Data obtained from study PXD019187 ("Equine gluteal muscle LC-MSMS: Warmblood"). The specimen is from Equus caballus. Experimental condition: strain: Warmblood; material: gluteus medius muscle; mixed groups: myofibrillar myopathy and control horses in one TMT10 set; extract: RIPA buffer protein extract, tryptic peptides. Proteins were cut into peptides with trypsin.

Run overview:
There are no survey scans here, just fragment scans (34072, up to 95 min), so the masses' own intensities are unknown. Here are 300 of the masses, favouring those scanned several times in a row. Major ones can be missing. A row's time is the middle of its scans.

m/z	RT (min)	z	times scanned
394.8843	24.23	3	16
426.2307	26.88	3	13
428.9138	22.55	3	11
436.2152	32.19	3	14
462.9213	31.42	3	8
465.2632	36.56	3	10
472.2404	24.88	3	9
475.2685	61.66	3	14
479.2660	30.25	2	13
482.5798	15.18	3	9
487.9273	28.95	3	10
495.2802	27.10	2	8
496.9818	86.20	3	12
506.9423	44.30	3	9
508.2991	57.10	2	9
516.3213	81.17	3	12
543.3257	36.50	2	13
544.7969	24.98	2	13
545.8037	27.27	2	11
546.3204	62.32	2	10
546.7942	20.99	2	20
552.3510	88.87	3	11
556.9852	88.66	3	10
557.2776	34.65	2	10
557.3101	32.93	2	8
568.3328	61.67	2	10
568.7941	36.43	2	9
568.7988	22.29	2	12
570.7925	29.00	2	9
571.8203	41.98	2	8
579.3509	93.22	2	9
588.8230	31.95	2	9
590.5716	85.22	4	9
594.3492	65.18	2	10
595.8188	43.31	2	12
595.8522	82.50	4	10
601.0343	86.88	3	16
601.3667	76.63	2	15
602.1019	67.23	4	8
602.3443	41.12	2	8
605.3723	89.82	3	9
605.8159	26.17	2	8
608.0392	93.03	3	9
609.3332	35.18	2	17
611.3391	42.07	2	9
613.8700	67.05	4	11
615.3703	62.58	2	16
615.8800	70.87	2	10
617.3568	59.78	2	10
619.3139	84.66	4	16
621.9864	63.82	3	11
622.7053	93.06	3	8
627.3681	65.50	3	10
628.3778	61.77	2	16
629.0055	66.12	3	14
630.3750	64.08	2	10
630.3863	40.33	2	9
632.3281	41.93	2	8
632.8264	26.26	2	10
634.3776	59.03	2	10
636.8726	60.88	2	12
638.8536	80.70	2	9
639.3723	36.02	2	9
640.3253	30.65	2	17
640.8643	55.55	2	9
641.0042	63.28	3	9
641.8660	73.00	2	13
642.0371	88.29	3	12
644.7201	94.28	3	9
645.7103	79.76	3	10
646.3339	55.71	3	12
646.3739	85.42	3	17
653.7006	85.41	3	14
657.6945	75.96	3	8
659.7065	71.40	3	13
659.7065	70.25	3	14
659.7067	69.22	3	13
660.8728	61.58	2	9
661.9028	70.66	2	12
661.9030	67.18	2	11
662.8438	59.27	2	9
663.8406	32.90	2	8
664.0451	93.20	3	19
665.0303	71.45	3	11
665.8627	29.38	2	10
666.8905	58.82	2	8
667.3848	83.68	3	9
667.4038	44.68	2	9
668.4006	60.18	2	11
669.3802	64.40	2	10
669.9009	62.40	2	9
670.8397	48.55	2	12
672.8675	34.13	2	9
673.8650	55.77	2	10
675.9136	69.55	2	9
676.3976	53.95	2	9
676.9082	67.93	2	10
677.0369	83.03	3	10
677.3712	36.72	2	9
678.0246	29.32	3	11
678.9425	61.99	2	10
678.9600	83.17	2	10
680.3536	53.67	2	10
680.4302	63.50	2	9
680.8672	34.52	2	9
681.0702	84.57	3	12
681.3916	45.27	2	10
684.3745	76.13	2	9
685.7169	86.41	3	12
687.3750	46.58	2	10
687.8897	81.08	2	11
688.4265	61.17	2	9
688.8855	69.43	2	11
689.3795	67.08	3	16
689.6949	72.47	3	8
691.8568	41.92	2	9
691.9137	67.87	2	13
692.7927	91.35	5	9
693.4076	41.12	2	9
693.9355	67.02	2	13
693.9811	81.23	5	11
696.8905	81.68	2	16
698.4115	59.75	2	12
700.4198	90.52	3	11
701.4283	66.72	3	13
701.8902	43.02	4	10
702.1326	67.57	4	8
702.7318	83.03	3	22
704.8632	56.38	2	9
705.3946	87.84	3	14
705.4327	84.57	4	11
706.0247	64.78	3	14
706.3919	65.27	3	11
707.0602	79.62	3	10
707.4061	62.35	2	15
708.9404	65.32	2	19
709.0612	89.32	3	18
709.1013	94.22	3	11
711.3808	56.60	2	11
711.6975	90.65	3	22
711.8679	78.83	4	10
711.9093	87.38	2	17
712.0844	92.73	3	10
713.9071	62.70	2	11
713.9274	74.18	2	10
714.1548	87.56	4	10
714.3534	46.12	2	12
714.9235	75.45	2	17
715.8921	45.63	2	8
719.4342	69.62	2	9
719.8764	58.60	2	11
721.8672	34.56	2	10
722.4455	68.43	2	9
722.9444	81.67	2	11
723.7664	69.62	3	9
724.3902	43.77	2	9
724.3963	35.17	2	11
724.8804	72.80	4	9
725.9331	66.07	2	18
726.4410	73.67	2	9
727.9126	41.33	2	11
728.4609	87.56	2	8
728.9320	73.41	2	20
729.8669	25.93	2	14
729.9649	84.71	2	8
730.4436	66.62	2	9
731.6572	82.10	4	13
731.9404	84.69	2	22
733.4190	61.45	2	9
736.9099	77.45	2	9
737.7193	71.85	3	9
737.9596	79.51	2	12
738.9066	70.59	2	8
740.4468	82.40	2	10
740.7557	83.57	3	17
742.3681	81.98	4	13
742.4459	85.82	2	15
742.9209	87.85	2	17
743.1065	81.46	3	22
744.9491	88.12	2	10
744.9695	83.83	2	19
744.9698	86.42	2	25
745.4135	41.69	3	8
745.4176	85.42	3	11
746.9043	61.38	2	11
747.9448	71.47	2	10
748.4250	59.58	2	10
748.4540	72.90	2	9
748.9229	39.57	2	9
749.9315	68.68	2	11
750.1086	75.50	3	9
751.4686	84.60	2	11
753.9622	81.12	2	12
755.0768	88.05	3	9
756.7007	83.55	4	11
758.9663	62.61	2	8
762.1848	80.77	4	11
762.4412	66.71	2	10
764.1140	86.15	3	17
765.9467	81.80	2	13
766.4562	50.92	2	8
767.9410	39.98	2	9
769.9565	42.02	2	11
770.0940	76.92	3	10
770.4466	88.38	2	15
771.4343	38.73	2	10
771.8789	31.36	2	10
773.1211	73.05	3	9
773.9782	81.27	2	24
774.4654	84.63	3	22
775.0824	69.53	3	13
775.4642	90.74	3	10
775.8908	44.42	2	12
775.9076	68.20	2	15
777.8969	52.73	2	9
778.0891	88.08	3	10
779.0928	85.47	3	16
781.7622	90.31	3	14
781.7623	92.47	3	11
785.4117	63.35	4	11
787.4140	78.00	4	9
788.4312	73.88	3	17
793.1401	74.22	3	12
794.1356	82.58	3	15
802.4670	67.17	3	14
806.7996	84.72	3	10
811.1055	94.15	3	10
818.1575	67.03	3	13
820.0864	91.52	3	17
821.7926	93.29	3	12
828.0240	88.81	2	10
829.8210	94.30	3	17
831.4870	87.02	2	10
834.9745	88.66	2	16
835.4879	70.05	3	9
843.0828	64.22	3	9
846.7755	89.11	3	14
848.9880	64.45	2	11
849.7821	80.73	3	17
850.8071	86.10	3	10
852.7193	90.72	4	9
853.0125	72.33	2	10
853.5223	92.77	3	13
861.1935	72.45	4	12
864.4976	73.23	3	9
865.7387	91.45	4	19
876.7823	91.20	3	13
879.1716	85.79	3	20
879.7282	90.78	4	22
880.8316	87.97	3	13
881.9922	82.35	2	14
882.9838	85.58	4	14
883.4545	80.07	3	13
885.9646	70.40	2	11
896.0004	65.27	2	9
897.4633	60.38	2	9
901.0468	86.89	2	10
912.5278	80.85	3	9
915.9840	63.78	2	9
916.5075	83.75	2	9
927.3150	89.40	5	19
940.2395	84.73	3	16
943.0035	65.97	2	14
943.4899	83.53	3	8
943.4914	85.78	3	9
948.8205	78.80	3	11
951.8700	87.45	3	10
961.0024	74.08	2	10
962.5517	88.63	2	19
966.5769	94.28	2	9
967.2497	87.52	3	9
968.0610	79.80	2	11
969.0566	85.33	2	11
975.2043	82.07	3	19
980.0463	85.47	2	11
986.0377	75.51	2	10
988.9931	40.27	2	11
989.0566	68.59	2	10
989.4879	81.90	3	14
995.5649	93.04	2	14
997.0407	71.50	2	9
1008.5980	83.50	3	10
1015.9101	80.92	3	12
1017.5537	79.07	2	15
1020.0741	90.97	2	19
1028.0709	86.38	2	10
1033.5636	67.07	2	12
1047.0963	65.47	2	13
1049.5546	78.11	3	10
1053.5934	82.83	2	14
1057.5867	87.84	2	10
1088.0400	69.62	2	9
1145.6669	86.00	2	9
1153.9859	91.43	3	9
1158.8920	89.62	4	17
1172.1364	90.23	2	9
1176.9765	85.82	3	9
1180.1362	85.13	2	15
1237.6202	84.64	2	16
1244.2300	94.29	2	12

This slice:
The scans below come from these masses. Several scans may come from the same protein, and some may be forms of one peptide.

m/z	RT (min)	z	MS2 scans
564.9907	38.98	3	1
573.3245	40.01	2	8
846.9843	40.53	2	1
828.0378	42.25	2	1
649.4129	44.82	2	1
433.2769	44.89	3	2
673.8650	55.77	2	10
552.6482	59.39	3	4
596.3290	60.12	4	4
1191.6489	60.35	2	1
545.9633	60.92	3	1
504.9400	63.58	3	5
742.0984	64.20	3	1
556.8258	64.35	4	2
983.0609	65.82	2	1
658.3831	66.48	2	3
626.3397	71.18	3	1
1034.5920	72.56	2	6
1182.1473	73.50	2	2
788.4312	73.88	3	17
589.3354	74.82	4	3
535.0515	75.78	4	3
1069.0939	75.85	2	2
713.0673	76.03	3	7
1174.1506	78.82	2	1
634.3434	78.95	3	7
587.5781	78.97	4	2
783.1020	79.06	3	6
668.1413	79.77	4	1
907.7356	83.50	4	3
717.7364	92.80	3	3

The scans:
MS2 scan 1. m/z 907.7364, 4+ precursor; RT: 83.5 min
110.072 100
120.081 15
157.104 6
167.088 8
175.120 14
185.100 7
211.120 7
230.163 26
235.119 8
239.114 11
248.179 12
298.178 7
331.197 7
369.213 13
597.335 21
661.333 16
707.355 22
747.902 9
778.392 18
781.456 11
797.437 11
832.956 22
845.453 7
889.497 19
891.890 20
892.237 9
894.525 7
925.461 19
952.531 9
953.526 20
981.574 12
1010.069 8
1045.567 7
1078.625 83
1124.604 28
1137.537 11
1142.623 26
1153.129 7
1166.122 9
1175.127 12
Proposed peptides:
- (+229.16)-TNFDAFPDK(+229.16)VAIQLNDTHPSLAIPELM(+15.99)R: 99%
Source protein: Alpha-1,4 glucan phosphorylase (PYGM, B9A9U9)
Fragment matches: 110.072 is Imm-H; 120.081 is Imm-F; 175.120 is y1; 211.120 is int(TH-CO); 235.119 is int(HP); 239.114 is int(TH); 298.178 is int(PSL); 369.213 is int(PSLA); 597.335 is y5-CH4SO; 661.333 is y5; 707.355 is b4; 747.902 is b9^2; 778.392 is b5; 781.456 is y7-CH4SO; 797.437 is b10^2; 832.956 is b11^2; 845.453 is y7; 889.497 is b12^2; 925.461 is b6; 953.526 is b13^2; 981.574 is y9-CH4SO; 1010.069 is b14^2; 1045.567 is y9; 1078.625 is y10-CH4SO; 1124.604 is b16^2; 1137.537 is b8; 1142.623 is y10; 1166.122 is b17-H2O^2; 1175.127 is b17^2

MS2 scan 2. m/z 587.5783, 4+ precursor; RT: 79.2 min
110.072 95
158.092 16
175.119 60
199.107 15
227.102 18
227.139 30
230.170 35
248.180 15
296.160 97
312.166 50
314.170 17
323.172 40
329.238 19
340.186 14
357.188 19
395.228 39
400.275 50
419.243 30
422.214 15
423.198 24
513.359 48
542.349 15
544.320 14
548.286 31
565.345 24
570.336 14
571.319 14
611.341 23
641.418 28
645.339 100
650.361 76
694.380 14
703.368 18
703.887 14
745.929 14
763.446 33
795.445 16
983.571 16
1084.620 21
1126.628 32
Proposed peptides:
- (+229.16)-VAIQLNDTHPSLAIPELMR: 99%
Source protein: Alpha-1,4 glucan phosphorylase (PYGM, B9A9U9)
Fragment matches: 110.072 is Imm-H; 158.092 is y1-NH3; 175.119 is y1; 199.107 is int(PE-CO); 227.102 is int(PE); 230.170 is whole tag; 314.170 is y5-H2O^2; 323.172 is y5^2; 329.238 is b1; 340.186 is int(IPE); 400.275 is b2; 419.243 is y3; 423.198 is int(THPS); 513.359 is b3; 548.286 is y4; 611.341 is b9^2; 641.418 is b4; 645.339 is y5; 694.380 is b11-H2O^2; 795.445 is b13^2; 983.571 is b7; 1084.620 is b8; 1126.628 is y10

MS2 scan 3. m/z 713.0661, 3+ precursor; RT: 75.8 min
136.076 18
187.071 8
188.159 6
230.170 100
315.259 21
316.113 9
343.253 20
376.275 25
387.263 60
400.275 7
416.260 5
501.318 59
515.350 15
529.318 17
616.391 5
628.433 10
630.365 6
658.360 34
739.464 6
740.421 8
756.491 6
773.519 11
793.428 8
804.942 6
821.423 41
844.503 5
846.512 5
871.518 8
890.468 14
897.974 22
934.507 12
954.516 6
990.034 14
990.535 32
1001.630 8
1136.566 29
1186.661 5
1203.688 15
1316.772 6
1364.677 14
Proposed peptides:
- (+229.16)-IGEEYISDLDQLRK(+229.16): 99%
Source protein: Alpha-1,4 glucan phosphorylase (PYGM, B9A9U9)
Fragment matches: 136.076 is Imm-Y; 187.071 is int(GE); 230.170 is whole tag; 315.259 is a1; 316.113 is int(GEE); 343.253 is b1; 376.275 is y1; 387.263 is y4^2; 400.275 is b2; 501.318 is y6^2; 515.350 is y2-NH3; 529.318 is b3; 628.433 is y3-NH3; 630.365 is a4; 658.360 is b4; 740.421 is y10^2; 756.491 is y4-NH3; 773.519 is y4; 793.428 is a5; 804.942 is y11^2; 821.423 is b5; 871.518 is y5-NH3; 897.974 is y13^2; 934.507 is b6; 1001.630 is y6; 1136.566 is b8; 1186.661 is y8-NH3; 1203.688 is y8; 1316.772 is y9; 1364.677 is b10

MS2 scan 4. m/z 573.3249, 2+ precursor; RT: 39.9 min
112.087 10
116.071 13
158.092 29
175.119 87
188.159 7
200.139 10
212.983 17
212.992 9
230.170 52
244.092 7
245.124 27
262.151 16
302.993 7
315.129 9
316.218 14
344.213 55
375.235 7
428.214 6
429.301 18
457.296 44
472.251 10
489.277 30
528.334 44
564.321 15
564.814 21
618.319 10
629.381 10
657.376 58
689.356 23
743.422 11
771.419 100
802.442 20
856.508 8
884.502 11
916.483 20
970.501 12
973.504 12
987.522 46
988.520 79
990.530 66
Proposed peptides:
- (+229.16)-NLAENISR: 99%
Source protein: Alpha-1,4 glucan phosphorylase (PYGM, B9A9U9)
Fragment matches: 112.087 is Imm-R-NH3; 158.092 is y1-NH3; 175.119 is y1; 230.170 is whole tag; 244.092 is int(EN); 245.124 is y2-NH3; 262.151 is y2; 315.129 is int(AEN); 316.218 is a1; 344.213 is b1; 375.235 is y3; 428.214 is int(LAEN); 429.301 is a2; 457.296 is b2; 472.251 is y4-NH3; 489.277 is y4; 528.334 is b3; 564.321 is prec-H2O^2; 564.814 is prec-NH3^2; 618.319 is y5; 629.381 is a4; 657.376 is b4; 689.356 is y6; 743.422 is a5; 771.419 is b5; 802.442 is y7; 856.508 is a6; 884.502 is b6

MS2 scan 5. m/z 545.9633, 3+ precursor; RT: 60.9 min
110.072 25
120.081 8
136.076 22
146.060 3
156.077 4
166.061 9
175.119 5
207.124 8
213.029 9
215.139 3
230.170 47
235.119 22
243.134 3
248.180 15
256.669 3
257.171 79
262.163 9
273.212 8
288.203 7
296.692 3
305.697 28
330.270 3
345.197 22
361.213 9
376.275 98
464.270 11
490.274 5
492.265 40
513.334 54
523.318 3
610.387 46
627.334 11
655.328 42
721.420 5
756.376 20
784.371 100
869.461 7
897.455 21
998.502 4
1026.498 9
Proposed peptides:
- (+229.16)-DFYELEPHK(+229.16): 99%
Source protein: Alpha-1,4 glucan phosphorylase (PYGM, B9A9U9)
Fragment matches: 110.072 is Imm-H; 120.081 is Imm-F; 136.076 is Imm-Y; 207.124 is int(PH-CO); 215.139 is int(EL-CO); 230.170 is whole tag; 235.119 is int(PH); 243.134 is int(EL); 257.171 is y2^2; 305.697 is y3^2; 345.197 is b1; 361.213 is y4-H2O^2; 376.275 is y1; 464.270 is a2; 492.265 is b2; 513.334 is y2; 610.387 is y3; 627.334 is a3; 655.328 is b3; 721.420 is y4-H2O; 756.376 is a4; 784.371 is b4; 869.461 is a5; 897.455 is b5; 998.502 is a6; 1026.498 is b6

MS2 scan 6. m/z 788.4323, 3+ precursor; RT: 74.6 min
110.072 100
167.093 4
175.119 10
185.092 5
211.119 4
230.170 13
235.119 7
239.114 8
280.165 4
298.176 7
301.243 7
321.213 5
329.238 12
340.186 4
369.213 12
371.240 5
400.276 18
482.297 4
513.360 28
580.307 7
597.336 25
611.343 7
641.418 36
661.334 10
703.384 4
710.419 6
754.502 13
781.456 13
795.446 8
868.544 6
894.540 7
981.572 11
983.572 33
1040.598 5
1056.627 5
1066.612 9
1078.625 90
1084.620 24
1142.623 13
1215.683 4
Compared with scan 2, this peptide measures about 15.99 Da heavier. Recurring here: that scan's b2, b3, b4, b7, b8, b9^2, b13^2 and y1. Moved by the same mass: that scan's y5 to 661.334, y10 to 1142.623.
Proposed peptides:
- (+229.16)-VAIQLNDTHPSLAIPELM(+15.99)R: 99%
Source protein: Alpha-1,4 glucan phosphorylase (PYGM, B9A9U9)
Fragment matches: 110.072 is Imm-H; 175.119 is y1; 185.092 is int(PS); 211.119 is int(TH-CO); 230.170 is whole tag; 235.119 is int(HP); 239.114 is int(TH); 280.165 is int(PSL-H2O); 298.176 is int(PSL); 301.243 is a1; 329.238 is b1; 340.186 is int(IPE); 369.213 is int(PSLA); 371.240 is y3-CH4SO; 400.276 is b2; 482.297 is int(PSLAI); 513.360 is b3; 597.336 is y5-CH4SO; 611.343 is b9^2; 641.418 is b4; 661.334 is y5; 703.384 is b11^2; 710.419 is y6-CH4SO; 754.502 is b5; 781.456 is y7-CH4SO; 795.446 is b13^2; 868.544 is b6; 894.540 is y8-CH4SO; 981.572 is y9-CH4SO; 983.572 is b7; 1056.627 is a8; 1066.612 is b8-H2O; 1078.625 is y10-CH4SO; 1084.620 is b8; 1142.623 is y10; 1215.683 is y11-CH4SO

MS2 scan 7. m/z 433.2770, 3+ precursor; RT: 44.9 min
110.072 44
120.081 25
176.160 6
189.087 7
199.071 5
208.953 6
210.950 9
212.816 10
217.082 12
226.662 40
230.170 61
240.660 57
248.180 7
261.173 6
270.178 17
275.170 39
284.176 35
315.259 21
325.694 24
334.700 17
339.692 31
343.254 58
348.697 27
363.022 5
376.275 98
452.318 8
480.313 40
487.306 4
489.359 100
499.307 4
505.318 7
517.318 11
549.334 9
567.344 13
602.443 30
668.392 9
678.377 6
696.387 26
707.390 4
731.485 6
Proposed peptides:
- (+229.16)-IHSEILK(+229.16): 99%
Source protein: Alpha-1,4 glucan phosphorylase (PYGM, B9A9U9)
Fragment matches: 110.072 is Imm-H; 189.087 is int(SE-CO); 199.071 is int(SE-H2O); 217.082 is int(SE); 230.170 is whole tag; 240.660 is b2^2; 275.170 is b3-H2O^2; 284.176 is b3^2; 315.259 is a1; 339.692 is b4-H2O^2; 343.254 is b1; 348.697 is b4^2; 376.275 is y1; 452.318 is a2; 480.313 is b2; 489.359 is y2; 549.334 is b3-H2O; 567.344 is b3; 602.443 is y3; 668.392 is a4; 678.377 is b4-H2O; 696.387 is b4; 731.485 is y4

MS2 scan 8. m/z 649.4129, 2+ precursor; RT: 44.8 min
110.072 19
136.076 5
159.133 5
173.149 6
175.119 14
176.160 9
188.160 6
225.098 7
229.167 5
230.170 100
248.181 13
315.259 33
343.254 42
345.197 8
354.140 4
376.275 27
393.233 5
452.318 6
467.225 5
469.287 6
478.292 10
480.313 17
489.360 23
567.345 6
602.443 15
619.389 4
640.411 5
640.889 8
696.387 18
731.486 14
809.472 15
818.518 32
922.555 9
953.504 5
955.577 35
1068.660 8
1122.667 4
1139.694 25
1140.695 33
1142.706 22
Same neutral mass as scan 7, in a different charge state and at about the same time. Shared peaks include that scan's b1, b2, b3, b4, y1, y2, y3 and y4.
Proposed peptides:
- (+229.16)-IHSEILK(+229.16): 99%
Source protein: Alpha-1,4 glucan phosphorylase (PYGM, B9A9U9)
Fragment matches: 110.072 is Imm-H; 225.098 is int(HS); 230.170 is whole tag; 315.259 is a1; 343.254 is b1; 354.140 is int(HSE); 376.275 is y1; 452.318 is a2; 467.225 is int(HSEI); 469.287 is y6-H2O^2; 478.292 is y6^2; 480.313 is b2; 489.360 is y2; 567.345 is b3; 602.443 is y3; 640.411 is prec-H2O^2; 696.387 is b4; 731.486 is y4; 809.472 is b5; 818.518 is y5; 922.555 is b6; 955.577 is y6

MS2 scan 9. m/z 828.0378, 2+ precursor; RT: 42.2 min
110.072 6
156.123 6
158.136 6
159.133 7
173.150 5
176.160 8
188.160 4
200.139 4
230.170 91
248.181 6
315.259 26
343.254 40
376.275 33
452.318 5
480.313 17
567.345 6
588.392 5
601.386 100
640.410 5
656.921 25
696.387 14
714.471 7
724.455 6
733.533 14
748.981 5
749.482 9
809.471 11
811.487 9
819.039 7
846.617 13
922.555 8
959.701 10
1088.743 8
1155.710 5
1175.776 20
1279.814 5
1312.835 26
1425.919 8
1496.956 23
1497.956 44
Against scan 8, the neutral mass is about 357.25 Da heavier. Shared peaks include scan 8's b1, b2, b3, b4, b5, b6 and y1. Shifted by that mass: scan 8's y2 to 846.617 (y3 here), y3 to 959.701 (y4 here), y4 to 1088.743 (y5 here), y5 to 1175.776 (y6 here), y6 to 1312.835 (y7 here).
Proposed peptides:
- (+229.16)-IHSEILK(+229.16)K(+229.16): 99%
Source protein: Alpha-1,4 glucan phosphorylase (PYGM, B9A9U9)
Fragment matches: 110.072 is Imm-H; 230.170 is whole tag; 315.259 is a1; 343.254 is b1; 376.275 is y1; 452.318 is a2; 480.313 is b2; 567.345 is b3; 588.392 is y6^2; 640.410 is b7^2; 656.921 is y7^2; 696.387 is b4; 733.533 is y2; 809.471 is b5; 819.039 is prec-H2O^2; 846.617 is y3; 922.555 is b6; 959.701 is y4; 1088.743 is y5; 1175.776 is y6; 1279.814 is b7; 1312.835 is y7

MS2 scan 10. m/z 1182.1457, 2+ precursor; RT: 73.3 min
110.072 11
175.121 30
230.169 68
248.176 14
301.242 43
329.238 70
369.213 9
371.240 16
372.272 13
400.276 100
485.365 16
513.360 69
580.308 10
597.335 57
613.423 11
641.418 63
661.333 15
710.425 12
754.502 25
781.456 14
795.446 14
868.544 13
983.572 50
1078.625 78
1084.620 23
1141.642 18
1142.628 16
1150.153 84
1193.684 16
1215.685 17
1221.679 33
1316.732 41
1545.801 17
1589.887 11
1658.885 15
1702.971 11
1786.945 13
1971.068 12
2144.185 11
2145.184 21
The same neutral mass as scan 6, at another charge. Recurring here: scan 6's b5, b6, b7, b8, b13^2, y1, y5 and y10.
Proposed peptides:
- (+229.16)-VAIQLNDTHPSLAIPELM(+15.99)R: 99%
Source protein: Alpha-1,4 glucan phosphorylase (PYGM, B9A9U9)
Fragment matches: 110.072 is Imm-H; 175.121 is y1; 230.169 is whole tag; 301.242 is a1; 329.238 is b1; 369.213 is int(PSLA); 371.240 is y3-CH4SO; 400.276 is b2; 485.365 is a3; 513.360 is b3; 597.335 is y5-CH4SO; 613.423 is a4; 641.418 is b4; 661.333 is y5; 754.502 is b5; 781.456 is y7-CH4SO; 795.446 is b13^2; 868.544 is b6; 983.572 is b7; 1078.625 is y10-CH4SO; 1084.620 is b8; 1142.628 is y10; 1150.153 is prec-CH4SO^2; 1193.684 is a9; 1215.685 is y11-CH4SO; 1221.679 is b9; 1316.732 is y12-CH4SO; 1545.801 is y14-CH4SO; 1589.887 is b13; 1658.885 is y15-CH4SO; 1702.971 is b14; 1786.945 is y16-CH4SO; 1971.068 is y18-CH4SO

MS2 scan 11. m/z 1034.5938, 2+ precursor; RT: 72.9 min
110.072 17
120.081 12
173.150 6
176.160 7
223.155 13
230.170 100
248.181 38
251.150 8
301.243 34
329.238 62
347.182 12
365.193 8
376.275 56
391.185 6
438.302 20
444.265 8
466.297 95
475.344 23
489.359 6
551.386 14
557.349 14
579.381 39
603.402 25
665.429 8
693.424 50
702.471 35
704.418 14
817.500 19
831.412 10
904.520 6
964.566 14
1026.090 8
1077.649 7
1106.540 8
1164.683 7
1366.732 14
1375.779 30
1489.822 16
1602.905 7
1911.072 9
Proposed peptides:
- (+229.16)-VHINPNSLFDVQVK(+229.16): 99%
Source protein: Alpha-1,4 glucan phosphorylase (PYGM, B9A9U9)
Fragment matches: 110.072 is Imm-H; 120.081 is Imm-F; 223.155 is int(HI-CO); 230.170 is whole tag; 251.150 is int(HI); 301.243 is a1; 329.238 is b1; 365.193 is int(HIN); 376.275 is y1; 438.302 is a2; 466.297 is b2; 475.344 is y2; 551.386 is a3; 579.381 is b3; 603.402 is y3; 665.429 is a4; 693.424 is b4; 702.471 is y4; 817.500 is y5; 904.520 is b6; 964.566 is y6; 1026.090 is prec-NH3^2; 1077.649 is y7; 1164.683 is y8; 1366.732 is b10; 1375.779 is y10; 1489.822 is y11; 1602.905 is y12

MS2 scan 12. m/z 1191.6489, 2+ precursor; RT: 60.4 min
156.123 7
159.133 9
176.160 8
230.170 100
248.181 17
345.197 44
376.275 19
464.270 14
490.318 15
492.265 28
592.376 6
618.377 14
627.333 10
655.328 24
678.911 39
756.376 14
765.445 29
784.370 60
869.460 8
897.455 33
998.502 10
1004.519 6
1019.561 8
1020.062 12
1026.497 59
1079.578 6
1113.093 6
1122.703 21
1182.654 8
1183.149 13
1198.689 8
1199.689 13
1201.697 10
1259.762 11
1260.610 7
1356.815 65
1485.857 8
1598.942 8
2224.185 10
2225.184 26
Relative to scan 5, this peptide measures about 746.42 Da heavier. Shared peaks include that scan's b1, b2, b3, b4, b5, b6 and y1. Moved by the same mass, divided by the ion's charge: scan 5's y2 to 1259.762 (y6 here), y3 to 1356.815 (y7 here), y3^2 to 678.911 (y7^2 here).
Proposed peptides:
- (+229.16)-DFYELEPHK(+229.16)FQNK(+229.16): 99%
Source protein: Alpha-1,4 glucan phosphorylase (PYGM, B9A9U9)
Fragment matches: 230.170 is whole tag; 345.197 is b1; 376.275 is y1; 464.270 is a2; 490.318 is y2; 492.265 is b2; 592.376 is int(PHK(+229.16)); 618.377 is y3; 627.333 is a3; 655.328 is b3; 678.911 is y7^2; 756.376 is a4; 765.445 is y4; 784.370 is b4; 869.460 is a5; 897.455 is b5; 998.502 is a6; 1019.561 is y12^2; 1020.062 is y12^2 isotope; 1026.497 is b6; 1122.703 is y5; 1182.654 is prec-H2O^2; 1183.149 is prec-NH3^2; 1259.762 is y6; 1260.610 is b8; 1356.815 is y7; 1485.857 is y8; 1598.942 is y9

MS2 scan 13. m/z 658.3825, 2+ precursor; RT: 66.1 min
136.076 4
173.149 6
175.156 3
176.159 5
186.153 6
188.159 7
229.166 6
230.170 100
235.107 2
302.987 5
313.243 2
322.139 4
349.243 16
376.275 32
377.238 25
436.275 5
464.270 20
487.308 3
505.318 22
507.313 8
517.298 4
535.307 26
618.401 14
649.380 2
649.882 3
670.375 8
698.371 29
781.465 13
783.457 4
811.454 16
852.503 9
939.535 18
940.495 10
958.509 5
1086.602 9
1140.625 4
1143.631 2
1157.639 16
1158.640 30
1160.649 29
Proposed peptides:
- (+229.16)-FSAYLEK(+229.16): 99%
Source protein: Alpha-1,4 glucan phosphorylase (PYGM, B9A9U9)
Fragment matches: 136.076 is Imm-Y; 230.170 is whole tag; 235.107 is int(AY); 322.139 is int(SAY); 349.243 is a1; 376.275 is y1; 377.238 is b1; 436.275 is a2; 464.270 is b2; 487.308 is y2-H2O; 505.318 is y2; 507.313 is a3; 517.298 is b3-H2O; 535.307 is b3; 618.401 is y3; 649.380 is prec-H2O^2; 649.882 is prec-H2O^2 isotope; 670.375 is a4; 698.371 is b4; 781.465 is y4; 783.457 is a5; 811.454 is b5; 852.503 is y5; 939.535 is y6; 940.495 is b6

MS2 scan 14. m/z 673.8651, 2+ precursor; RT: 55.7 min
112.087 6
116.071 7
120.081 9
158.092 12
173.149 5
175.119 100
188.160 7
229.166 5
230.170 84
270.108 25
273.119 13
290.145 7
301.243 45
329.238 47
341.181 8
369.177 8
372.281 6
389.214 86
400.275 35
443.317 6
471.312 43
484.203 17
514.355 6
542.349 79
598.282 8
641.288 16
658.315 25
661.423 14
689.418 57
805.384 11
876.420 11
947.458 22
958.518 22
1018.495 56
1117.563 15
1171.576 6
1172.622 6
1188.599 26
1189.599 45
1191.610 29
Proposed peptides:
- (+229.16)-VAAAFPGDVDR: 99%
Source protein: Alpha-1,4 glucan phosphorylase (PYGM, B9A9U9)
Fragment matches: 112.087 is Imm-R-NH3; 120.081 is Imm-F; 158.092 is y1-NH3; 175.119 is y1; 230.170 is whole tag; 270.108 is int(PGD); 273.119 is y2-NH3; 290.145 is y2; 301.243 is a1; 329.238 is b1; 369.177 is int(PGDV); 372.281 is a2; 389.214 is y3; 400.275 is b2; 443.317 is a3; 471.312 is b3; 484.203 is int(PGDVD); 514.355 is a4; 542.349 is b4; 641.288 is y6-NH3; 658.315 is y6; 661.423 is a5; 689.418 is b5; 805.384 is y7; 876.420 is y8; 947.458 is y9; 958.518 is b8; 1018.495 is y10; 1172.622 is b10

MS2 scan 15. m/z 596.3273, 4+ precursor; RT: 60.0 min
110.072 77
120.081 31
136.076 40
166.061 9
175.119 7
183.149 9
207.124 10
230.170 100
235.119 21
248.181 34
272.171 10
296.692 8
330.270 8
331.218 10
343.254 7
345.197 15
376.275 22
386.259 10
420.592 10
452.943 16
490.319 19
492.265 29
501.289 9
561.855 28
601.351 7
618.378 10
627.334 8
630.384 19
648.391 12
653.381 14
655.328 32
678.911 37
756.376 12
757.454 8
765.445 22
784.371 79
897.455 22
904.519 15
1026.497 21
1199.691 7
Same neutral mass as scan 12, at another charge and at about the same time. Recurring here: scan 12's b4, b5, b6, y1, y2, y3, y4 and y7^2.
Proposed peptides:
- (+229.16)-DFYELEPHK(+229.16)FQNK(+229.16): 99%
Source protein: Alpha-1,4 glucan phosphorylase (PYGM, B9A9U9)
Fragment matches: 110.072 is Imm-H; 120.081 is Imm-F; 136.076 is Imm-Y; 207.124 is int(PH-CO); 230.170 is whole tag; 235.119 is int(PH); 345.197 is b1; 376.275 is y1; 420.592 is y6^3; 452.943 is y7^3; 490.319 is y2; 492.265 is b2; 561.855 is y5^2; 601.351 is y3-NH3; 618.378 is y3; 627.334 is a3; 630.384 is y6^2; 655.328 is b3; 678.911 is y7^2; 756.376 is a4; 765.445 is y4; 784.371 is b4; 897.455 is b5; 1026.497 is b6

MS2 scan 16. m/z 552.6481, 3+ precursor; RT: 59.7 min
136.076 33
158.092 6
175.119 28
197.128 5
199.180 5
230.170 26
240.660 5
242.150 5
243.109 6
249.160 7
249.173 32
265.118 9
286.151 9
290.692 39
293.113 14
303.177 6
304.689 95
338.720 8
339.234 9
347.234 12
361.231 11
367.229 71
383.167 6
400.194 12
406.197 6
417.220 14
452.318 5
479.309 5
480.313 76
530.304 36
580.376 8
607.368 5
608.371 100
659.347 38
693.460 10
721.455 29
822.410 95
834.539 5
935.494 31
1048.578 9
Proposed peptides:
- (+229.16)-HLQIIYEINQR: 99%
Source protein: Alpha-1,4 glucan phosphorylase (PYGM, B9A9U9)
Fragment matches: 136.076 is Imm-Y; 158.092 is y1-NH3; 175.119 is y1; 230.170 is whole tag; 240.660 is b2^2; 242.150 is int(LQ); 243.109 is int(NQ); 265.118 is int(YE-CO); 286.151 is y2-NH3; 293.113 is int(YE); 303.177 is y2; 304.689 is b3^2; 339.234 is a1; 361.231 is b4^2; 367.229 is b1; 400.194 is y3-NH3; 406.197 is int(IYE); 417.220 is y3; 452.318 is a2; 480.313 is b2; 530.304 is y4; 580.376 is a3; 608.371 is b3; 659.347 is y5; 693.460 is a4; 721.455 is b4; 822.410 is y6; 834.539 is b5; 935.494 is y7; 1048.578 is y8

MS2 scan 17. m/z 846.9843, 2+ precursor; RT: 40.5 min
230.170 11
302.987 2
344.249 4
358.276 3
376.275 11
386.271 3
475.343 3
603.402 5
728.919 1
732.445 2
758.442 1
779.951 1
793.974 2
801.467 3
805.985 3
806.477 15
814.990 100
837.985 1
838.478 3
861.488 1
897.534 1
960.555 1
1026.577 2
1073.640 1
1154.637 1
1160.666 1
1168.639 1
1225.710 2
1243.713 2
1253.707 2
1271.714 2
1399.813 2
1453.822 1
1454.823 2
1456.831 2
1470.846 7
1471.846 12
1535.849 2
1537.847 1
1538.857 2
Proposed peptides:
- (+229.16)-RM(+15.99)SLVEEGAVK(+229.16): 99%
Source protein: Alpha-1,4 glucan phosphorylase (PYGM, B9A9U9)
Fragment matches: 230.170 is whole tag; 358.276 is a1; 376.275 is y1; 386.271 is b1; 475.343 is y2; 603.402 is y4; 732.445 is y5; 814.990 is prec-CH4SO^2; 837.985 is prec-H2O^2; 838.478 is prec-NH3^2; 861.488 is y6; 897.534 is b6-CH4SO; 960.555 is y7; 1026.577 is b7-CH4SO; 1073.640 is y8; 1154.637 is b9-CH4SO; 1160.666 is y9; 1243.713 is y10-CH4SO; 1253.707 is b10-CH4SO

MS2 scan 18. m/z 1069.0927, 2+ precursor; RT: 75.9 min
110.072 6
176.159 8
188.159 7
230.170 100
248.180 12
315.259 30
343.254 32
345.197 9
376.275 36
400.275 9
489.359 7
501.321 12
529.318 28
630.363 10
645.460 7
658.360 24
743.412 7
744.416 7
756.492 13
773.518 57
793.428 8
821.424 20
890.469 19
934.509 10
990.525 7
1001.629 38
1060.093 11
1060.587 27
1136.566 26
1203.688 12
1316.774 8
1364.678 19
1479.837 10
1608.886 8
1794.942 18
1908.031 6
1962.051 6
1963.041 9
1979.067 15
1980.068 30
Same neutral mass as scan 3, in a different charge state and at about the same time. Shared peaks include that scan's b6, b8, b10, y1, y4, y6, y8 and y9.
Proposed peptides:
- (+229.16)-IGEEYISDLDQLRK(+229.16): 98%
Source protein: Alpha-1,4 glucan phosphorylase (PYGM, B9A9U9)
Fragment matches: 230.170 is whole tag; 315.259 is a1; 343.254 is b1; 376.275 is y1; 400.275 is b2; 501.321 is a3; 529.318 is b3; 630.363 is a4; 645.460 is y3; 658.360 is b4; 756.492 is y4-NH3; 773.518 is y4; 793.428 is a5; 821.424 is b5; 934.509 is b6; 1001.629 is y6; 1060.093 is prec-H2O^2; 1060.587 is prec-NH3^2; 1136.566 is b8; 1203.688 is y8; 1316.774 is y9; 1364.678 is b10; 1479.837 is y10; 1608.886 is y11; 1794.942 is y13

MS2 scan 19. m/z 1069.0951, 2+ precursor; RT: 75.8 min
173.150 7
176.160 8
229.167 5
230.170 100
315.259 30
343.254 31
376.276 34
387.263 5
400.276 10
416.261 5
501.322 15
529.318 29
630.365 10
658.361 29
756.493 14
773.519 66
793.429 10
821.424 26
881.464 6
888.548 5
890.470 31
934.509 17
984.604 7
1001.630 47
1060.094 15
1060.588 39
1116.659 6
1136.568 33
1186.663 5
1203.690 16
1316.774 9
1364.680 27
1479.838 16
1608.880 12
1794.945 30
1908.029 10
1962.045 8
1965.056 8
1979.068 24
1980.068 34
The same neutral mass as scan 3, in a different charge state and at about the same time. Shared peaks include scan 3's b6, b8, b10, y1, y4, y6, y8 and y9.
Proposed peptides:
- (+229.16)-IGEEYISDLDQLRK(+229.16): 99%
Source protein: Alpha-1,4 glucan phosphorylase (PYGM, B9A9U9)
Fragment matches: 230.170 is whole tag; 315.259 is a1; 343.254 is b1; 376.276 is y1; 400.276 is b2; 501.322 is a3; 529.318 is b3; 630.365 is a4; 658.361 is b4; 756.493 is y4-NH3; 773.519 is y4; 793.429 is a5; 821.424 is b5; 881.464 is b13^2; 888.548 is y5; 934.509 is b6; 984.604 is y6-NH3; 1001.630 is y6; 1060.094 is prec-H2O^2; 1060.588 is prec-NH3^2; 1116.659 is y7; 1136.568 is b8; 1186.663 is y8-NH3; 1203.690 is y8; 1316.774 is y9; 1364.680 is b10; 1479.838 is y10; 1608.880 is y11; 1794.945 is y13

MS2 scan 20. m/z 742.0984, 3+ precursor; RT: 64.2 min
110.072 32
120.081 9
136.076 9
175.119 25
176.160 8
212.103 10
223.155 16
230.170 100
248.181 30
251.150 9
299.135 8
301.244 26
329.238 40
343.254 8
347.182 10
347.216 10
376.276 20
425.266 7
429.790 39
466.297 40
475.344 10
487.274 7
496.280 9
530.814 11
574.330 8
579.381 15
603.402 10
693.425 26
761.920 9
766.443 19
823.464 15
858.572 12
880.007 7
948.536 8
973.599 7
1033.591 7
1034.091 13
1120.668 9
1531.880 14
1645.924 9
Relative to scan 11, this peptide measures about 156.10 Da heavier. Shared peaks include that scan's b1, b2, b3 and b4. Moved by the same mass: that scan's y4 to 858.572 (y5 here), y5 to 973.599 (y6 here), y6 to 1120.668 (y7 here), y10 to 1531.880 (y11 here), y11 to 1645.924 (y12 here).
Proposed peptides:
- (+229.16)-VHINPNSLFDVQVK(+229.16)R: 99%
Source protein: Alpha-1,4 glucan phosphorylase (PYGM, B9A9U9)
Fragment matches: 110.072 is Imm-H; 120.081 is Imm-F; 175.119 is y1; 212.103 is int(NP); 223.155 is int(HI-CO); 230.170 is whole tag; 251.150 is int(HI); 299.135 is int(PNS); 301.244 is a1; 329.238 is b1; 347.216 is b4^2; 429.790 is y5^2; 466.297 is b2; 487.274 is b7-H2O^2; 496.280 is b7^2; 579.381 is b3; 693.425 is b4; 766.443 is y11^2; 823.464 is y12^2; 858.572 is y5; 880.007 is y13^2; 948.536 is y14^2; 973.599 is y6; 1120.668 is y7; 1531.880 is y11; 1645.924 is y12

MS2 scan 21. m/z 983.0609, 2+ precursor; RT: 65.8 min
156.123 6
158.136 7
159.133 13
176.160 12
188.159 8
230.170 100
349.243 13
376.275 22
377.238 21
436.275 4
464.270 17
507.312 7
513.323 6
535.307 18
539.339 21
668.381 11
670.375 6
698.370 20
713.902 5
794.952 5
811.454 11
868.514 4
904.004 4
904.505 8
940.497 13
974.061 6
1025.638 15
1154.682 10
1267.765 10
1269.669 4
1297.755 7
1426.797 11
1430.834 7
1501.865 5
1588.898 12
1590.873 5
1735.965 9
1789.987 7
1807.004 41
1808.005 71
Relative to scan 13, the neutral mass is about 649.36 Da heavier. Recurring here: that scan's b1, b2, b3, b4, b5, b6 and y1. Shifted by that mass: that scan's y2 to 1154.682 (y5 here), y3 to 1267.765 (y6 here), y4 to 1430.834 (y7 here), y5 to 1501.865 (y8 here), y6 to 1588.898 (y9 here).
Proposed peptides:
- (+229.16)-FSAYLEK(+229.16)EYK(+229.16): 99%
Source protein: Alpha-1,4 glucan phosphorylase (PYGM, B9A9U9)
Fragment matches: 230.170 is whole tag; 349.243 is a1; 376.275 is y1; 377.238 is b1; 436.275 is a2; 464.270 is b2; 507.312 is a3; 535.307 is b3; 539.339 is y2; 668.381 is y3; 670.375 is a4; 698.370 is b4; 713.902 is b8^2; 794.952 is y9^2; 811.454 is b5; 940.497 is b6; 974.061 is prec-H2O^2; 1025.638 is y4; 1154.682 is y5; 1267.765 is y6; 1297.755 is b7; 1426.797 is b8; 1430.834 is y7; 1501.865 is y8; 1588.898 is y9

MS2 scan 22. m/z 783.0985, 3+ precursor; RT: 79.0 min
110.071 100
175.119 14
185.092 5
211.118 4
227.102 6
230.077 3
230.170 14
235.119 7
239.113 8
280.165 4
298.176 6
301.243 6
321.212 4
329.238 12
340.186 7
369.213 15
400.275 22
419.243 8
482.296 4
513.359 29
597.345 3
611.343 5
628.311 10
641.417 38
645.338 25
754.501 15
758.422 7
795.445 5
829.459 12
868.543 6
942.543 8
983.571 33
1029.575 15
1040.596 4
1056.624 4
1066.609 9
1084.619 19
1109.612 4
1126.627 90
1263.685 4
Same neutral mass as scan 2, in a different charge state and at about the same time. Recurring here: that scan's b7, b8, b9^2, b13^2, y1, y3, y5 and y10.
Proposed peptides:
- (+229.16)-VAIQLNDTHPSLAIPELMR: 99%
Source protein: Alpha-1,4 glucan phosphorylase (PYGM, B9A9U9)
Fragment matches: 110.071 is Imm-H; 175.119 is y1; 185.092 is int(PS); 211.118 is int(TH-CO); 227.102 is int(PE); 230.077 is int(ND); 230.170 is whole tag; 235.119 is int(HP); 239.113 is int(TH); 280.165 is int(PSL-H2O); 298.176 is int(PSL); 301.243 is a1; 329.238 is b1; 340.186 is int(IPE); 369.213 is int(PSLA); 400.275 is b2; 419.243 is y3; 482.296 is int(PSLAI); 513.359 is b3; 611.343 is b9^2; 628.311 is y5-NH3; 641.417 is b4; 645.338 is y5; 754.501 is b5; 758.422 is y6; 795.445 is b13^2; 829.459 is y7; 868.543 is b6; 942.543 is y8; 983.571 is b7; 1029.575 is y9; 1056.624 is a8; 1066.609 is b8-H2O; 1084.619 is b8; 1126.627 is y10; 1263.685 is y11

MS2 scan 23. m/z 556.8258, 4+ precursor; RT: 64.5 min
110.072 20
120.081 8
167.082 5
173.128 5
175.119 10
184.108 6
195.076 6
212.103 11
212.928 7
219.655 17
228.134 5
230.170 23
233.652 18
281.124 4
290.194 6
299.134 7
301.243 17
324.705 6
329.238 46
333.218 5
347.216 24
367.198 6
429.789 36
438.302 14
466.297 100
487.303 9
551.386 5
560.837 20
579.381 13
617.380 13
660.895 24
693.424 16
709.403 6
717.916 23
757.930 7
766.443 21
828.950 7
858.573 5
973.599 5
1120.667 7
The same neutral mass as scan 20, at another charge and at about the same time. Shared peaks include that scan's b4, b4^2, y1, y5, y5^2, y6, y7 and y11^2.
Proposed peptides:
- (+229.16)-VHINPNSLFDVQVK(+229.16)R: 99%
Source protein: Alpha-1,4 glucan phosphorylase (PYGM, B9A9U9)
Fragment matches: 110.072 is Imm-H; 120.081 is Imm-F; 175.119 is y1; 184.108 is int(NP-CO); 212.103 is int(NP); 228.134 is int(IN); 230.170 is whole tag; 233.652 is b2^2; 281.124 is int(PNS-H2O); 290.194 is b3^2; 299.134 is int(PNS); 301.243 is a1; 329.238 is b1; 347.216 is b4^2; 429.789 is y5^2; 438.302 is a2; 466.297 is b2; 487.303 is y6^2; 551.386 is a3; 560.837 is y7^2; 579.381 is b3; 617.380 is y8^2; 660.895 is y9^2; 693.424 is b4; 709.403 is y10-NH3^2; 717.916 is y10^2; 757.930 is y11-NH3^2; 766.443 is y11^2; 858.573 is y5; 973.599 is y6; 1120.667 is y7

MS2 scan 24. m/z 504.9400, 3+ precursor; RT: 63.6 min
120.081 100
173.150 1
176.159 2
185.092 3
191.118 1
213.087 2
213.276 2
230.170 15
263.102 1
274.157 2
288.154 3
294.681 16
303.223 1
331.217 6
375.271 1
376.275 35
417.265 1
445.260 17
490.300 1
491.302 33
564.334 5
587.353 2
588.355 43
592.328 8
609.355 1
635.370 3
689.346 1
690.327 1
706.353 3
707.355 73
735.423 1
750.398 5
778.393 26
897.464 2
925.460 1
Compared with scan 1, this peptide measures about 2115.12 Da lighter. Recurring here: scan 1's b4, b5 and b6.
Proposed peptides:
- (+229.16)-TNFDAFPDK(+229.16): 99%
Source protein: Alpha-1,4 glucan phosphorylase (PYGM, B9A9U9)
Fragment matches: 120.081 is Imm-F; 185.092 is int(PD-CO); 213.087 is int(PD); 230.170 is whole tag; 263.102 is int(FD); 294.681 is y3^2; 303.223 is a1; 331.217 is b1; 376.275 is y1; 417.265 is a2; 445.260 is b2; 491.302 is y2; 564.334 is a3; 588.355 is y3; 592.328 is b3; 689.346 is b4-H2O; 690.327 is b4-NH3; 707.355 is b4; 735.423 is y4; 750.398 is a5; 778.393 is b5; 897.464 is a6; 925.460 is b6

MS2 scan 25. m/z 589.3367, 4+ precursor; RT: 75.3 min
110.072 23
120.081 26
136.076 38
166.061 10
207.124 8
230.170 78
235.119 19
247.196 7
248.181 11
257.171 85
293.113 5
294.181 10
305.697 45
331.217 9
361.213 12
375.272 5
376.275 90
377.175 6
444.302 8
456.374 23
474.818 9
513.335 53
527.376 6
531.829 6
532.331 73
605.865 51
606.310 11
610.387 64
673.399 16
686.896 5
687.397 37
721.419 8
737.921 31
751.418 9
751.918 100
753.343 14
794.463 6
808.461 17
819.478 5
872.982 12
Compared with scan 5, the neutral mass is about 718.45 Da heavier. Shared peaks include that scan's y1, y2, y2^2, y3 and y3^2.
Proposed peptides:
- (+229.16)-TIFK(+229.16)DFYELEPHK(+229.16): 99%
Source protein: Alpha-1,4 glucan phosphorylase (PYGM, B9A9U9)
Fragment matches: 110.072 is Imm-H; 120.081 is Imm-F; 136.076 is Imm-Y; 207.124 is int(PH-CO); 230.170 is whole tag; 235.119 is int(PH); 257.171 is y2^2; 293.113 is int(YE); 305.697 is y3^2; 331.217 is b1; 361.213 is y4-H2O^2; 376.275 is y1; 444.302 is b2; 474.818 is b4^2; 513.335 is y2; 532.331 is b5^2; 605.865 is b6^2; 610.387 is y3; 687.397 is b7^2; 721.419 is y4-H2O; 751.918 is b8^2; 808.461 is b9^2; 872.982 is b10^2

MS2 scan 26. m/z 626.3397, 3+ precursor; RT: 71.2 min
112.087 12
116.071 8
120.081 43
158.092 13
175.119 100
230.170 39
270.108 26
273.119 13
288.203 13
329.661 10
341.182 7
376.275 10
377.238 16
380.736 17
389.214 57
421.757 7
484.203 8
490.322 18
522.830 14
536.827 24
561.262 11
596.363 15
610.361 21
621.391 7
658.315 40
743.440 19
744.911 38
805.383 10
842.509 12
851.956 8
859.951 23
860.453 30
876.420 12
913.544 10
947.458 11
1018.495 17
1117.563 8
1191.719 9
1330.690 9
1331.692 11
Compared with scan 14, this peptide measures about 530.28 Da heavier. The peaks in common include scan 14's y1, y3, y6, y7, y8, y9 and y10.
Proposed peptides:
- (+229.16)-FLNRVAAAFPGDVDR: 99%
Source protein: Alpha-1,4 glucan phosphorylase (PYGM, B9A9U9)
Fragment matches: 112.087 is Imm-R-NH3; 120.081 is Imm-F; 158.092 is y1-NH3; 175.119 is y1; 230.170 is whole tag; 270.108 is int(PGD); 273.119 is y2-NH3; 329.661 is y6^2; 377.238 is b1; 380.736 is b4^2; 389.214 is y3; 421.757 is b5-NH3^2; 484.203 is int(PGDVD); 490.322 is b2; 536.827 is b8^2; 561.262 is y5; 610.361 is b9^2; 658.315 is y6; 743.440 is b4-NH3; 744.911 is b12^2; 805.383 is y7; 842.509 is b5-NH3; 851.956 is b14^2; 876.420 is y8; 913.544 is b6-NH3; 947.458 is y9; 1018.495 is y10; 1117.563 is y11

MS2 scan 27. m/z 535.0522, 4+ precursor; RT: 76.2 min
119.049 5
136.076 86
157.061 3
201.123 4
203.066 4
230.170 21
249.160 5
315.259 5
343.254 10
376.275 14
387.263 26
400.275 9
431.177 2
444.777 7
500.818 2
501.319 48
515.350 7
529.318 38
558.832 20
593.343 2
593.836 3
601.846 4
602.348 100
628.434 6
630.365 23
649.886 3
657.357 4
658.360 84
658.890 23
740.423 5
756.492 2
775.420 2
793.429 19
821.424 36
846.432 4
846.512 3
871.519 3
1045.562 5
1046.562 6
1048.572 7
The same neutral mass as scan 3, in a different charge state and at about the same time. Recurring here: that scan's b2, b3, b4, b5, y1, y4^2, y6^2 and y10^2.
Proposed peptides:
- (+229.16)-IGEEYISDLDQLRK(+229.16): 99%
Source protein: Alpha-1,4 glucan phosphorylase (PYGM, B9A9U9)
Fragment matches: 136.076 is Imm-Y; 201.123 is int(IS); 203.066 is int(SD); 230.170 is whole tag; 315.259 is a1; 343.254 is b1; 376.275 is y1; 387.263 is y4^2; 400.275 is b2; 431.177 is int(SDLD); 444.777 is y5^2; 501.319 is y6^2; 515.350 is y2-NH3; 529.318 is b3; 558.832 is y7^2; 593.343 is y8-H2O^2; 593.836 is y8-NH3^2; 602.348 is y8^2; 628.434 is y3-NH3; 630.365 is a4; 649.886 is y9-H2O^2; 658.360 is b4; 658.890 is y9^2; 740.423 is y10^2; 756.492 is y4-NH3; 793.429 is a5; 821.424 is b5; 871.519 is y5-NH3

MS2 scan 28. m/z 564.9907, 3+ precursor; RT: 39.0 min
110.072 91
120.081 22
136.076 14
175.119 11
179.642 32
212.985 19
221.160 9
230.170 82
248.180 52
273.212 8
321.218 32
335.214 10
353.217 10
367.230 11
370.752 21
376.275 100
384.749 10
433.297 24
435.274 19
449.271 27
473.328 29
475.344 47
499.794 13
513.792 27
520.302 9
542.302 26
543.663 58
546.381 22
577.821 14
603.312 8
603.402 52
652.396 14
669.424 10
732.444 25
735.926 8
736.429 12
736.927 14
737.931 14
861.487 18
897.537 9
Same neutral mass as scan 17, at another charge, but 2 min earlier. The peaks in common include scan 17's y1, y2, y4, y5 and y6.
Proposed peptides:
- (+229.16)-RM(+15.99)SLVEEGAVK(+229.16): 99%
Source protein: Alpha-1,4 glucan phosphorylase (PYGM, B9A9U9)
Fragment matches: 230.170 is whole tag; 376.275 is y1; 475.344 is y2; 543.663 is prec-CH4SO^3; 546.381 is y3; 603.312 is b3-NH3; 603.402 is y4; 669.424 is b4-CH4SO; 732.444 is y5; 861.487 is y6; 897.537 is b6-CH4SO

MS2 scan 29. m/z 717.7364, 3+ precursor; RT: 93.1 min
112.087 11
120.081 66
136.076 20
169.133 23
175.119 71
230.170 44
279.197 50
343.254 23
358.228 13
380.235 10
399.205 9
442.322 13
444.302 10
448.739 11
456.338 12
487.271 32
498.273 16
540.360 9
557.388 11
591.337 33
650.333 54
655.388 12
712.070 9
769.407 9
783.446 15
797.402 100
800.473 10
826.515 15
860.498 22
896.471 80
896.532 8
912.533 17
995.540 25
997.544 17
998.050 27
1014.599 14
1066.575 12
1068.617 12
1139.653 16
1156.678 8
Proposed peptides:
- (+229.16)-QEYFVVAATLQDIIRR: 99%
Source protein: Alpha-1,4 glucan phosphorylase (PYGM, B9A9U9)
Fragment matches: 112.087 is Imm-R-NH3; 120.081 is Imm-F; 136.076 is Imm-Y; 175.119 is y1; 230.170 is whole tag; 279.197 is y4^2; 358.228 is b1; 444.302 is y3; 487.271 is b2; 540.360 is y4-NH3; 557.388 is y4; 650.333 is b3; 655.388 is y5-NH3; 712.070 is prec-NH3^3; 769.407 is a4; 783.446 is y6-NH3; 797.402 is b4; 800.473 is y6; 896.471 is b5; 896.532 is y7-NH3; 995.540 is b6; 1014.599 is y8; 1066.575 is b7; 1068.617 is y9-NH3; 1139.653 is y10-NH3; 1156.678 is y10

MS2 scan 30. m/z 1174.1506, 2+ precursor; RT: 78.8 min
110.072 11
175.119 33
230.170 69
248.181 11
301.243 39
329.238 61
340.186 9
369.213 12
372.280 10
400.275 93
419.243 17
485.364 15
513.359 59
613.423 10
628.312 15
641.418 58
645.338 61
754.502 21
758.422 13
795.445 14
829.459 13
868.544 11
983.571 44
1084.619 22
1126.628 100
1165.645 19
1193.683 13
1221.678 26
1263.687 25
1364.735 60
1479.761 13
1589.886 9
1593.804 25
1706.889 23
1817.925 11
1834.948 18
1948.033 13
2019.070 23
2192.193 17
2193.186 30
The same neutral mass as scan 2, at another charge and at about the same time. Recurring here: scan 2's b4, b7, b8, b13^2, y1, y3, y5 and y10.
Proposed peptides:
- (+229.16)-VAIQLNDTHPSLAIPELMR: 99%
Source protein: Alpha-1,4 glucan phosphorylase (PYGM, B9A9U9)
Fragment matches: 110.072 is Imm-H; 175.119 is y1; 230.170 is whole tag; 301.243 is a1; 329.238 is b1; 340.186 is int(IPE); 369.213 is int(PSLA); 372.280 is a2; 400.275 is b2; 419.243 is y3; 485.364 is a3; 513.359 is b3; 613.423 is a4; 628.312 is y5-NH3; 641.418 is b4; 645.338 is y5; 754.502 is b5; 758.422 is y6; 795.445 is b13^2; 829.459 is y7; 868.544 is b6; 983.571 is b7; 1084.619 is b8; 1126.628 is y10; 1165.645 is prec-NH3^2; 1193.683 is a9; 1221.678 is b9; 1263.687 is y11; 1364.735 is y12; 1479.761 is y13; 1589.886 is b13; 1593.804 is y14; 1706.889 is y15; 1817.925 is y16-NH3; 1834.948 is y16; 1948.033 is y17; 2019.070 is y18

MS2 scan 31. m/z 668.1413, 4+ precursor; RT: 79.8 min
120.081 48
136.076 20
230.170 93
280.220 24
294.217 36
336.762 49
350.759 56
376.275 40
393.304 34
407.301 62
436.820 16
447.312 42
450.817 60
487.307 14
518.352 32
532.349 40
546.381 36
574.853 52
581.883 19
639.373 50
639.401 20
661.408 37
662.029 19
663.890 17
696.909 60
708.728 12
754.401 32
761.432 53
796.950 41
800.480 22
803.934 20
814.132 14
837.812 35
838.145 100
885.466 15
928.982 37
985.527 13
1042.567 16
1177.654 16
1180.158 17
Proposed peptides:
- (+229.16)-K(+229.16)LLSYVDDEAFIRDVAK(+229.16): 99%
Source protein: Alpha-1,4 glucan phosphorylase (PYGM, B9A9U9)
Fragment matches: 120.081 is Imm-F; 136.076 is Imm-Y; 230.170 is whole tag; 294.217 is b1^2; 350.759 is b2^2; 376.275 is y1; 407.301 is b3^2; 447.312 is y2; 450.817 is b4^2; 532.349 is b5^2; 546.381 is y3; 574.853 is y8^2; 581.883 is b6^2; 639.373 is y9^2; 639.401 is b7^2; 661.408 is y4; 663.890 is prec-NH3^4; 696.909 is b8^2; 708.728 is b14^3; 754.401 is y11^2; 761.432 is b9^2; 796.950 is b10^2; 800.480 is y5-NH3; 803.934 is y12^2; 885.466 is y13^2; 928.982 is y14^2; 985.527 is y15^2

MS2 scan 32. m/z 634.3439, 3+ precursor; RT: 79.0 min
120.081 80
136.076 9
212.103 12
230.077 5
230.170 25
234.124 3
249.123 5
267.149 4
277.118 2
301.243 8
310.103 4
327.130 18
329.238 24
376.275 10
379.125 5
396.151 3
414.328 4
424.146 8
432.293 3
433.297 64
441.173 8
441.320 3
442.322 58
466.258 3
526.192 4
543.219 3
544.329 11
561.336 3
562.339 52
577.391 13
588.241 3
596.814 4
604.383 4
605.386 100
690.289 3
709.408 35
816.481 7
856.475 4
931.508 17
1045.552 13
Proposed peptides:
- (+229.16)-VLYPNDNFFEGK(+229.16): 99%
Source protein: Alpha-1,4 glucan phosphorylase (PYGM, B9A9U9)
Fragment matches: 120.081 is Imm-F; 136.076 is Imm-Y; 212.103 is int(PN); 230.077 is int(ND); 230.170 is whole tag; 249.123 is int(FE-CO); 277.118 is int(FE); 301.243 is a1; 327.130 is int(PND); 329.238 is b1; 376.275 is y1; 414.328 is a2; 433.297 is y2; 441.173 is int(PNDN); 442.322 is b2; 544.329 is y3-H2O; 562.339 is y3; 577.391 is a3; 588.241 is int(PNDNF); 605.386 is b3; 709.408 is y4; 816.481 is b5; 856.475 is y5; 931.508 is b6; 1045.552 is b7

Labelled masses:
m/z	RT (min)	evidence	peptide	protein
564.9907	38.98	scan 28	(+229.16)-RM(+15.99)SLVEEGAVK(+229.16)	PYGM
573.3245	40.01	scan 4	(+229.16)-NLAENISR	PYGM
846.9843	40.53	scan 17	(+229.16)-RM(+15.99)SLVEEGAVK(+229.16)	PYGM
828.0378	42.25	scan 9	(+229.16)-IHSEILK(+229.16)K(+229.16)	PYGM
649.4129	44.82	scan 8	(+229.16)-IHSEILK(+229.16)	PYGM
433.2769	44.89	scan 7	(+229.16)-IHSEILK(+229.16)	PYGM
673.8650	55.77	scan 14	(+229.16)-VAAAFPGDVDR	PYGM
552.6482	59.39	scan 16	(+229.16)-HLQIIYEINQR	PYGM
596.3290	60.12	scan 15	(+229.16)-DFYELEPHK(+229.16)FQNK(+229.16)	PYGM
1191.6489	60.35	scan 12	(+229.16)-DFYELEPHK(+229.16)FQNK(+229.16)	PYGM
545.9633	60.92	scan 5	(+229.16)-DFYELEPHK(+229.16)	PYGM
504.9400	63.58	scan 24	(+229.16)-TNFDAFPDK(+229.16)	PYGM
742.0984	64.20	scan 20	(+229.16)-VHINPNSLFDVQVK(+229.16)R	PYGM
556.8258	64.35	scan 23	(+229.16)-VHINPNSLFDVQVK(+229.16)R	PYGM
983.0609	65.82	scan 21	(+229.16)-FSAYLEK(+229.16)EYK(+229.16)	PYGM
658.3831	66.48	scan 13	(+229.16)-FSAYLEK(+229.16)	PYGM
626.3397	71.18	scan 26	(+229.16)-FLNRVAAAFPGDVDR	PYGM
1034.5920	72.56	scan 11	(+229.16)-VHINPNSLFDVQVK(+229.16)	PYGM
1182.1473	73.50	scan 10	(+229.16)-VAIQLNDTHPSLAIPELM(+15.99)R	PYGM
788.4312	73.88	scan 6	(+229.16)-VAIQLNDTHPSLAIPELM(+15.99)R	PYGM
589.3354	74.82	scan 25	(+229.16)-TIFK(+229.16)DFYELEPHK(+229.16)	PYGM
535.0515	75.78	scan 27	(+229.16)-IGEEYISDLDQLRK(+229.16)	PYGM
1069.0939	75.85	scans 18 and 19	(+229.16)-IGEEYISDLDQLRK(+229.16)	PYGM
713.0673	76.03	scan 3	(+229.16)-IGEEYISDLDQLRK(+229.16)	PYGM
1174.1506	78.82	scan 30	(+229.16)-VAIQLNDTHPSLAIPELMR	PYGM
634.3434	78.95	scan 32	(+229.16)-VLYPNDNFFEGK(+229.16)	PYGM
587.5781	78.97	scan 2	(+229.16)-VAIQLNDTHPSLAIPELMR	PYGM
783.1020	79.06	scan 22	(+229.16)-VAIQLNDTHPSLAIPELMR	PYGM
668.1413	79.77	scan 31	(+229.16)-K(+229.16)LLSYVDDEAFIRDVAK(+229.16)	PYGM
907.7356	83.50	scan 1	(+229.16)-TNFDAFPDK(+229.16)VAIQLNDTHPSLAIPELM(+15.99)R	PYGM
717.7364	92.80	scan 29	(+229.16)-QEYFVVAATLQDIIRR	PYGM

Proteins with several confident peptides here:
- Scans 1, 2, 3, 4, 5, 6, 7, 8, 9, 10, 11, 12, 13, 14, 15, 16, 17, 18, 19, 20, 21, 22, 23, 24, 25, 26, 27, 28, 29, 30, 31 and 32: 21 peptides of Alpha-1,4 glucan phosphorylase (PYGM, B9A9U9). These scans cover residues 271-290, 296-311, 325-352, 400-425, 428-438, 459-483, 508-537 and 546-570 of its 842 residues.